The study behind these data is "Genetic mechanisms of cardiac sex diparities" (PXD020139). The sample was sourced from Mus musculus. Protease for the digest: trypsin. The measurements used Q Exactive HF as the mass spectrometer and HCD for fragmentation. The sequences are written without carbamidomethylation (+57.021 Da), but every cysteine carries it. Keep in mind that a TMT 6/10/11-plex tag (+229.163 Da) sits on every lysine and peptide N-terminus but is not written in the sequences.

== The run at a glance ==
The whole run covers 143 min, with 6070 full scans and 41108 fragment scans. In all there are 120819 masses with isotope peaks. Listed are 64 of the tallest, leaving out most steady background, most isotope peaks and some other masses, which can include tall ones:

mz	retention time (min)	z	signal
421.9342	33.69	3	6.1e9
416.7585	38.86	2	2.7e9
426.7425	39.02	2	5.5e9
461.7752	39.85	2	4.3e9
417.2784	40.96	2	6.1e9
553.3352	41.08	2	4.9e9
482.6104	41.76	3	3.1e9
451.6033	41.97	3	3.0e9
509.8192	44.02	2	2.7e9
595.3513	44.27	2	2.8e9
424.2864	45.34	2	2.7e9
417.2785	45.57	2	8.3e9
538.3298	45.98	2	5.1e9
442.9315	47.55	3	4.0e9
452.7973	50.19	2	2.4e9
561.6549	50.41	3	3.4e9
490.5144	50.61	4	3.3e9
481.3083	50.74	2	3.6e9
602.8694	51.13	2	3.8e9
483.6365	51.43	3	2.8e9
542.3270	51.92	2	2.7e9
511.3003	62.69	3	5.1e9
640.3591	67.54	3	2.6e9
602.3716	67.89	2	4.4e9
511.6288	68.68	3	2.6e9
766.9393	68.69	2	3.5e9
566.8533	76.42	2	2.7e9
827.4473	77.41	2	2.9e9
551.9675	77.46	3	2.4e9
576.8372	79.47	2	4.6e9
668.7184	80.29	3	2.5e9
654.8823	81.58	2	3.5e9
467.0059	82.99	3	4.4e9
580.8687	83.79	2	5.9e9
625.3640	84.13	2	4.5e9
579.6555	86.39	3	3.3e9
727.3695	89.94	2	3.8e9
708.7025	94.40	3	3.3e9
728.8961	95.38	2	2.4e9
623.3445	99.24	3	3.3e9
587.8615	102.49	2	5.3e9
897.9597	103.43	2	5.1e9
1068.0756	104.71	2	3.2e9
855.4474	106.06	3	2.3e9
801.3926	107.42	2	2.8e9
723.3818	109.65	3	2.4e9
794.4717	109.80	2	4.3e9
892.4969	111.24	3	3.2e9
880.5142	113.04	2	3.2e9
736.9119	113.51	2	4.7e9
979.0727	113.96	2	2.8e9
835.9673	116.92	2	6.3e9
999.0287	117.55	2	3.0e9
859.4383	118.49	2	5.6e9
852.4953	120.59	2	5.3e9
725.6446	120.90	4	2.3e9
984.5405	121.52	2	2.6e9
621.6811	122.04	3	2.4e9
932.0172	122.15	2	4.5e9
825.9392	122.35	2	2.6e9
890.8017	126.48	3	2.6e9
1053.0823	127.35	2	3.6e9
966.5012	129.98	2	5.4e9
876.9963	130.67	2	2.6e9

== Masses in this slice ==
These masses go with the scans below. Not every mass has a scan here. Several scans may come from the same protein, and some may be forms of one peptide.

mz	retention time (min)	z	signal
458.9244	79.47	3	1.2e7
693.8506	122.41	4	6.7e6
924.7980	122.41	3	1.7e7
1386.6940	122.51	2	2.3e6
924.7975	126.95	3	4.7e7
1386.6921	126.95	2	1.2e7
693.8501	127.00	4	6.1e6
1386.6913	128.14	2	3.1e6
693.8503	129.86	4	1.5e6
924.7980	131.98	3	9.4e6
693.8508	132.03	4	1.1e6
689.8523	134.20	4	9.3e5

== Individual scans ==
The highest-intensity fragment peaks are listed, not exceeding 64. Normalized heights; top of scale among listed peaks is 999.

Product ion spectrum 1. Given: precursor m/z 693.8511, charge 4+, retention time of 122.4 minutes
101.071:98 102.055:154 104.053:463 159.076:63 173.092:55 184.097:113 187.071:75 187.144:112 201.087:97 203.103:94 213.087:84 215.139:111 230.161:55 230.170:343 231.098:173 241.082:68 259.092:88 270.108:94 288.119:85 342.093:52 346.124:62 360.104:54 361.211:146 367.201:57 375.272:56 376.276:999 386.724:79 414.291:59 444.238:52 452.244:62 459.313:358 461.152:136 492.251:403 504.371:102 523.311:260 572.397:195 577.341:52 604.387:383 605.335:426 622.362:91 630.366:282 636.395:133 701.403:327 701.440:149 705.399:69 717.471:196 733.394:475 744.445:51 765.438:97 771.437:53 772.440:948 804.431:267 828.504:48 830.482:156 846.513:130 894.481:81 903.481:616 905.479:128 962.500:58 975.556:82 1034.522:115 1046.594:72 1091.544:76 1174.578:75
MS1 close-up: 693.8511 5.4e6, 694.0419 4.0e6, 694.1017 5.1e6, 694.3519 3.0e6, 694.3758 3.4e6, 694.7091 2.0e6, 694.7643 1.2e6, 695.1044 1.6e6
Assignment: MMLQATGETITEDDIEELM[Oxidation]K, 99%
Protein: Troponin C, slow skeletal and cardiac muscles (Tnnc1, P19123)
Peak assignments: 376.276 [y1] | 733.394 [b4] | 104.053 [imm M] | 605.335 [b3] | 492.251 [b2] | 459.313 [y2-64] | 230.170 [intact tag] | 804.431 [b5] | 523.311 [y2] | 572.397 [y3-64] | 830.482 [y5-64] | 102.055 [imm E] | 701.440 [y4-64] | 361.211 [b1] | 461.152 [int. TEDD] | 636.395 [y3] | 905.479 [b6] | 101.071 [imm Q] | 765.438 [y4] | 270.108 [int. TGE-18] | 288.119 [int. TGE] | 894.481 [y5] | 1091.544 [b8] | 1174.578 [b9-18] | 705.399 [a4] | 346.124 [int. TED] | 962.500 [b7] | 360.104 [int. EDD] | 342.093 [int. EDD-18] | 577.341 [a3]

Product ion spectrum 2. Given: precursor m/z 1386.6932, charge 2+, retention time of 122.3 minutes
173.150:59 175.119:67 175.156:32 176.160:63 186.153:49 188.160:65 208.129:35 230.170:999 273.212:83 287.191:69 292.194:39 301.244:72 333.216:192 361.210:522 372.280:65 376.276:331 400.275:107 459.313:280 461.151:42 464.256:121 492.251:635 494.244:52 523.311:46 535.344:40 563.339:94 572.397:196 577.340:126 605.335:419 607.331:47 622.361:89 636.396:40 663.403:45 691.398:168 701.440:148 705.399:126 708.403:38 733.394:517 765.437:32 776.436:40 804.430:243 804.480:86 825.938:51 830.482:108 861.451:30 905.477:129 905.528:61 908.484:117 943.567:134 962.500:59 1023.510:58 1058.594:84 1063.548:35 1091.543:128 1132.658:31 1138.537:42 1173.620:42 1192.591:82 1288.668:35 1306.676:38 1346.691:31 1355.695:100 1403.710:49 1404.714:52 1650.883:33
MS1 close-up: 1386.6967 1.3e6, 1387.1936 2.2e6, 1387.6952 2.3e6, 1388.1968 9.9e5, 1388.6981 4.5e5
The same neutral mass as scan 1, in a different charge state and at about the same time. Shared peaks include scan 1's b5, b6, b7, b8, y1, y2, y3 and y4.
Assignment: MMLQATGETITEDDIEELM[Oxidation]K, 99%
Protein: Troponin C, slow skeletal and cardiac muscles (Tnnc1, P19123)
Peak assignments: 230.170 [intact tag] | 492.251 [b2] | 361.210 [b1] | 733.394 [b4] | 605.335 [b3] | 376.276 [y1] | 459.313 [y2-64] | 804.430 [b5] | 572.397 [y3-64] | 333.216 [a1] | 701.440 [y4-64] | 943.567 [y6-64] | 905.477 [b6] | 1091.543 [b8] | 577.340 [a3] | 705.399 [a4] | 464.256 [a2] | 830.482 [y5-64] | 1058.594 [y7-64] | 1192.591 [b9] | 962.500 [b7] | 1404.714 [y10-64 iso1] | 1403.710 [y10-64] | 523.311 [y2] | 461.151 [int. TEDD] | 1173.620 [y8-64] | 776.436 [a5] | 636.396 [y3] | 1063.548 [a8] | 765.437 [y4]

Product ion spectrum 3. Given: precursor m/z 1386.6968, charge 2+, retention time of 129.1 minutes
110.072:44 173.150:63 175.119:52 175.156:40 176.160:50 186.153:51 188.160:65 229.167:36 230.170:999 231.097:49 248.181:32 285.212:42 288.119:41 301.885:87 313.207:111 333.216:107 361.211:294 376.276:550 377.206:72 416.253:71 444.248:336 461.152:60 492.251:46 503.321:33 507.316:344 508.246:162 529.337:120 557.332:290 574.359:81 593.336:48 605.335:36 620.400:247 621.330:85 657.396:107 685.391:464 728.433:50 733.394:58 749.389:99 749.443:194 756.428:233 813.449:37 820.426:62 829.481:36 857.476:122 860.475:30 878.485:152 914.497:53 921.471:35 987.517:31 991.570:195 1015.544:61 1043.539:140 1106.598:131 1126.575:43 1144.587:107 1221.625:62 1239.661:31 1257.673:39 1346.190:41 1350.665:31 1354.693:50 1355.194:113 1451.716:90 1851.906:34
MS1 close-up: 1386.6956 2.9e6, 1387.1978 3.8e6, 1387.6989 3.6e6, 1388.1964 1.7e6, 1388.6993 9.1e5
Assignment: M[Oxidation]MLQATGETITEDDIEELMK, 55%; else MM[Oxidation]LQATGETITEDDIEELMK, 45%
The doubt is over which residue is modified.
Protein: Troponin C, slow skeletal and cardiac muscles (Tnnc1, P19123)
Peak assignments (best match): 230.170 [intact tag] | 376.276 [y1] | 685.391 [b4-64] | 507.316 [y2] | 444.248 [b2-64] | 557.332 [b3-64] | 620.400 [y3] | 756.428 [b5-64] | 991.570 [y6] | 749.443 [y4] | 508.246 [b2] | 878.485 [y5] | 1043.539 [b8-64] | 1106.598 [y7] | 857.476 [b6-64] | 1355.194 [precursor-64^2 iso1] | 1144.587 [b9-64] | 749.389 [b4] | 1451.716 [y10] | 621.330 [b3] | 377.206 [b1] | 1221.625 [y8] | 820.426 [b5] | 461.152 [int. TEDD] | 914.497 [b7-64] | 1354.693 [precursor-64^2] | 593.336 [a3] | 288.119 [int. TGE] | 1257.673 [b10-64] | 921.471 [b6] | 1851.906 [y14] | 1350.665 [y9] | 860.475 [y5-18]

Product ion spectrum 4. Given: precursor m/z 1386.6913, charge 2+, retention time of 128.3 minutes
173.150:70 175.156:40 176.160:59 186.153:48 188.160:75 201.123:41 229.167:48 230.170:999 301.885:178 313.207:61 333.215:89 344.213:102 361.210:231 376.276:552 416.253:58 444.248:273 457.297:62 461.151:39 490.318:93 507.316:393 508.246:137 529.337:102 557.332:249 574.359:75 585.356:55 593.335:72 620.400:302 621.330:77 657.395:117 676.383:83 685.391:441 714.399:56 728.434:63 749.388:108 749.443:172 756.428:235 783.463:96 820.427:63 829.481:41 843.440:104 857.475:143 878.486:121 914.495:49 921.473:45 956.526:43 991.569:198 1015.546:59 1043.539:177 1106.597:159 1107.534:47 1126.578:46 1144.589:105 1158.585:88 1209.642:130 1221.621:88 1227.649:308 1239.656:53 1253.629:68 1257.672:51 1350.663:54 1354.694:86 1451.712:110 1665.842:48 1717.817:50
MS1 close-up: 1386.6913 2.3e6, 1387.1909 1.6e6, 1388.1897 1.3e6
Assignment: MM[Oxidation]LQATGETITEDDIEELMK, 95%
Protein: Troponin C, slow skeletal and cardiac muscles (Tnnc1, P19123)
Peak assignments: 230.170 [intact tag] | 376.276 [y1] | 685.391 [b4-64] | 507.316 [y2] | 620.400 [y3] | 444.248 [b2-64] | 557.332 [b3-64] | 756.428 [b5-64] | 361.210 [b1] | 991.569 [y6] | 1043.539 [b8-64] | 749.443 [y4] | 1106.597 [y7] | 857.475 [b6-64] | 508.246 [b2] | 878.486 [y5] | 1451.712 [y10] | 749.388 [b4] | 1144.589 [b9-64] | 333.215 [a1] | 1221.621 [y8] | 1354.694 [precursor-64^2] | 621.330 [b3] | 593.335 [a3] | 820.427 [b5] | 1350.663 [y9] | 1257.672 [b10-64] | 1717.817 [b14-64] | 914.495 [b7-64] | 1665.842 [y12] | 1107.534 [b8] | 921.473 [b6] | 461.151 [int. TEDD]

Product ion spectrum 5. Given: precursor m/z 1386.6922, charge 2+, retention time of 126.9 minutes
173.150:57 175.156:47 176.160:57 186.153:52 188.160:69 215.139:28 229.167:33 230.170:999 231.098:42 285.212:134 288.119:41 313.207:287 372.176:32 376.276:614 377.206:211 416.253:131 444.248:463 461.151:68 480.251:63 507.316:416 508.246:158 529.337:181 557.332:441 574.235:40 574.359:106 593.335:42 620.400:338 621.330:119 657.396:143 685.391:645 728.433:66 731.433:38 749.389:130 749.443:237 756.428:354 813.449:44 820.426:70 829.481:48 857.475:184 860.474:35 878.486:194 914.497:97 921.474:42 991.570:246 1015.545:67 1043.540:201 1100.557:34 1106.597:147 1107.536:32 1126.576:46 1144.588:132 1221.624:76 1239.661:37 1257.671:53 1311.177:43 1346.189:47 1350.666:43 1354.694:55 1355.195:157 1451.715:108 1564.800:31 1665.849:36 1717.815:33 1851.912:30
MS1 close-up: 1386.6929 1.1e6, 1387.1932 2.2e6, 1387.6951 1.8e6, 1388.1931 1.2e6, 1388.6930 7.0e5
Same precursor as scan 4. A modification may sit on another residue here, which would move the fragments between the two sites. Recurring here: scan 4's y4, y5, y6, y7, y8, y9, y10 and y12.
Assignment: M[Oxidation]MLQATGETITEDDIEELMK, 98%
Protein: Troponin C, slow skeletal and cardiac muscles (Tnnc1, P19123)
Peak assignments: 230.170 [intact tag] | 685.391 [b4-64] | 376.276 [y1] | 444.248 [b2-64] | 557.332 [b3-64] | 507.316 [y2] | 756.428 [b5-64] | 620.400 [y3] | 991.570 [y6] | 749.443 [y4] | 377.206 [b1] | 1043.540 [b8-64] | 878.486 [y5] | 857.475 [b6-64] | 508.246 [b2] | 1355.195 [precursor-64^2 iso1] | 1106.597 [y7] | 1144.588 [b9-64] | 749.389 [b4] | 621.330 [b3] | 1451.715 [y10] | 914.497 [b7-64] | 1221.624 [y8] | 820.426 [b5] | 461.151 [int. TEDD] | 480.251 [a2] | 1354.694 [precursor-64^2] | 1257.671 [b10-64] | 1350.666 [y9] | 921.474 [b6] | 593.335 [a3] | 288.119 [int. TGE] | 731.433 [y4-18] | 1665.849 [y12] | 860.474 [y5-18] | 1717.815 [b14-64] | 1107.536 [b8] | 372.176 [int. IEE] | 1564.800 [y11] | 1851.912 [y14]

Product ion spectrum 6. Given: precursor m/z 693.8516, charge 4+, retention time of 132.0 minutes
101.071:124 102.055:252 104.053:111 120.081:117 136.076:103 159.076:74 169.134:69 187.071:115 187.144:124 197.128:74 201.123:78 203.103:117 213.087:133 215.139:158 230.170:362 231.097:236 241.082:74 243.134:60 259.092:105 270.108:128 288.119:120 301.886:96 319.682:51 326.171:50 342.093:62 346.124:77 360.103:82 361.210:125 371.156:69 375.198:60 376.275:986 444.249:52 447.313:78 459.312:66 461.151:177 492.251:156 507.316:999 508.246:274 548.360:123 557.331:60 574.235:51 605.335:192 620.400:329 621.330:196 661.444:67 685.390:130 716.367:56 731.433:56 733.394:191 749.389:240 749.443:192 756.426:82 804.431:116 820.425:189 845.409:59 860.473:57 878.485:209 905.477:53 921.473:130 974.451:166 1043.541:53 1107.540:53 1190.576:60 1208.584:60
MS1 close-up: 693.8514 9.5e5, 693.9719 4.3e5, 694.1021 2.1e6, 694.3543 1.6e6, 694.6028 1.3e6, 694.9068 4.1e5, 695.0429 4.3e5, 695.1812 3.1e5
Same neutral mass as scan 5, at another charge, but 5 min later. A modification may sit on another residue here, which would move the fragments between the two sites. Recurring here: scan 5's b5, b6, b8, y1, y2, y3, y4 and y5.
Assignment: MM[Oxidation]LQATGETITEDDIEELMK, 95%
Protein: Troponin C, slow skeletal and cardiac muscles (Tnnc1, P19123)
Peak assignments: 507.316 [y2] | 376.275 [y1] | 230.170 [intact tag] | 620.400 [y3] | 508.246 [b2] | 102.055 [imm E] | 749.389 [b4] | 231.097 [int. ET] | 878.485 [y5] | 621.330 [b3] | 749.443 [y4] | 820.425 [b5] | 461.151 [int. TEDD] | 215.139 [int. TI] | 213.087 [int. ET-18] | 921.473 [b6] | 685.390 [b4-64] | 270.108 [int. TGE-18] | 361.210 [b1] | 101.071 [imm Q] | 187.144 [int. TI-28] | 288.119 [int. TGE] | 203.103 [int. ET-28] | 187.071 [int. GE] | 104.053 [imm M] | 259.092 [int. EE] | 360.103 [int. EDD] | 756.426 [b5-64] | 346.124 [int. TED] | 159.076 [int. TG] | 197.128 [int. TI-18] | 241.082 [int. EE-18] | 342.093 [int. EDD-18] | 1190.576 [b9-18] | 557.331 [b3-64] | 243.134 [int. IE] | 1208.584 [b9] | 860.473 [y5-18] | 731.433 [y4-18] | 1043.541 [b8-64] | 1107.540 [b8] | 444.249 [b2-64]

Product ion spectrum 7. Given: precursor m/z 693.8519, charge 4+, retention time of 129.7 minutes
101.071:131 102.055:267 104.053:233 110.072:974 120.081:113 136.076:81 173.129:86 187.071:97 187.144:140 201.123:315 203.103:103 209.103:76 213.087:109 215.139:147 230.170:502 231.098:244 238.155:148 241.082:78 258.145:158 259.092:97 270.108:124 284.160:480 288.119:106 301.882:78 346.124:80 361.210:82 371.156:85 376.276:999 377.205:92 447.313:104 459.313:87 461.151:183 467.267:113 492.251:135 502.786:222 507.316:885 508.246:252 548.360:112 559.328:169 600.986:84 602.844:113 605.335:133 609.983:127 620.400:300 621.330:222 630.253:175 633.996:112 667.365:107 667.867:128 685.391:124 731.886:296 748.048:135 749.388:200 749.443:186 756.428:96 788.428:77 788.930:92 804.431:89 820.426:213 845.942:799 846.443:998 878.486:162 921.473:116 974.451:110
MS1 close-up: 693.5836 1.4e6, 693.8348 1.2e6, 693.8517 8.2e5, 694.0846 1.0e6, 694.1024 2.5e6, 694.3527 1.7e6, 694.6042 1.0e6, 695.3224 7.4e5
The same precursor as scan 6, but 2 min earlier. A modification may sit on another residue here, which would move the fragments between the two sites. The peaks in common include scan 6's b4, b5, b6, y1, y2, y3, y4 and y5.
Assignment: M[Oxidation]MLQATGETITEDDIEELMK, 50%; else MM[Oxidation]LQATGETITEDDIEELMK, 50%
The doubt is over which residue is modified.
Protein: Troponin C, slow skeletal and cardiac muscles (Tnnc1, P19123)
Peak assignments (best match): 376.276 [y1] | 507.316 [y2] | 230.170 [intact tag] | 620.400 [y3] | 102.055 [imm E] | 508.246 [b2] | 104.053 [imm M] | 621.330 [b3] | 820.426 [b5] | 749.388 [b4] | 749.443 [y4] | 461.151 [int. TEDD] | 878.486 [y5] | 101.071 [imm Q] | 270.108 [int. TGE-18] | 685.391 [b4-64] | 921.473 [b6] | 288.119 [int. TGE] | 756.428 [b5-64] | 377.205 [b1] | 346.124 [int. TED]

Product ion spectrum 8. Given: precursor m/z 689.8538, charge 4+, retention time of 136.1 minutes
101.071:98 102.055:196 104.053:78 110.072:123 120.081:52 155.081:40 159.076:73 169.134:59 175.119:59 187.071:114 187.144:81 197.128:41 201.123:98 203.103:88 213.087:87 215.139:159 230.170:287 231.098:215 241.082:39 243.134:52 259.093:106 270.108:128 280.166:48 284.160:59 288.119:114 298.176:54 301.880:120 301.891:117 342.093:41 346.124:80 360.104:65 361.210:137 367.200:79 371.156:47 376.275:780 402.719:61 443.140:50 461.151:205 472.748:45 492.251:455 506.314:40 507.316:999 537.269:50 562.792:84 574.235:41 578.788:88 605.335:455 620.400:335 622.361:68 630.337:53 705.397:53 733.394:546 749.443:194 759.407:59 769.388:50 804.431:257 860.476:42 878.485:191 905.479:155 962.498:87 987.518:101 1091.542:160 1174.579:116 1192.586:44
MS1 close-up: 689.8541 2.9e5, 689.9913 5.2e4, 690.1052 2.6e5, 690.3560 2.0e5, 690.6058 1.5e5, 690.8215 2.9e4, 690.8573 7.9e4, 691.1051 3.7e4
Relative to scan 4, this peptide measures about 15.98 Da lighter. Recurring here: scan 4's b1, y1, y2, y3, y4 and y5. Shifted by that mass: scan 4's b3 to 605.335, b4 to 733.394, b5 to 804.431, b6 to 905.479, b8 to 1091.542.
Assignment: MMLQATGETITEDDIEELMK, 99%
Protein: Troponin C, slow skeletal and cardiac muscles (Tnnc1, P19123)
Peak assignments: 507.316 [y2] | 376.275 [y1] | 733.394 [b4] | 605.335 [b3] | 492.251 [b2] | 620.400 [y3] | 230.170 [intact tag] | 804.431 [b5] | 231.098 [int. ET] | 461.151 [int. TEDD] | 102.055 [imm E] | 749.443 [y4] | 878.485 [y5] | 1091.542 [b8] | 215.139 [int. TI] | 905.479 [b6] | 361.210 [b1] | 270.108 [int. TGE-18] | 1174.579 [b9-18] | 187.071 [int. GE] | 288.119 [int. TGE] | 259.093 [int. EE] | 101.071 [imm Q] | 203.103 [int. ET-28] | 213.087 [int. ET-18] | 962.498 [b7] | 187.144 [int. TI-28] | 346.124 [int. TED] | 104.053 [imm M] | 159.076 [int. TG] | 360.104 [int. EDD] | 705.397 [a4] | 243.134 [int. IE] | 1192.586 [b9] | 860.476 [y5-18] | 342.093 [int. EDD-18] | 197.128 [int. TI-18] | 241.082 [int. EE-18]

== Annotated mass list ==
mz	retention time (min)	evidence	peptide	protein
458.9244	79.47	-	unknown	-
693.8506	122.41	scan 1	MMLQATGETITEDDIEELM[Oxidation]K	Tnnc1
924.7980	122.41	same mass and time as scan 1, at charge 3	MMLQATGETITEDDIEELM[Oxidation]K	Tnnc1
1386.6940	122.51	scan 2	MMLQATGETITEDDIEELM[Oxidation]K	Tnnc1
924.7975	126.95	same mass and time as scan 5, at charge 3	M[Oxidation]MLQATGETITEDDIEELMK	Tnnc1
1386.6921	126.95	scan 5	M[Oxidation]MLQATGETITEDDIEELMK	Tnnc1
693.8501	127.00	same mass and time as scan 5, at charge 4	M[Oxidation]MLQATGETITEDDIEELMK	Tnnc1
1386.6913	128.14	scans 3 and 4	MM[Oxidation]LQATGETITEDDIEELMK	Tnnc1
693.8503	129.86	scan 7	M[Oxidation]MLQATGETITEDDIEELMK (site uncertain)	Tnnc1
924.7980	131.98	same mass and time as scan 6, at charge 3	MM[Oxidation]LQATGETITEDDIEELMK	Tnnc1
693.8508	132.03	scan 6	MM[Oxidation]LQATGETITEDDIEELMK	Tnnc1
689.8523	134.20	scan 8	MMLQATGETITEDDIEELMK	Tnnc1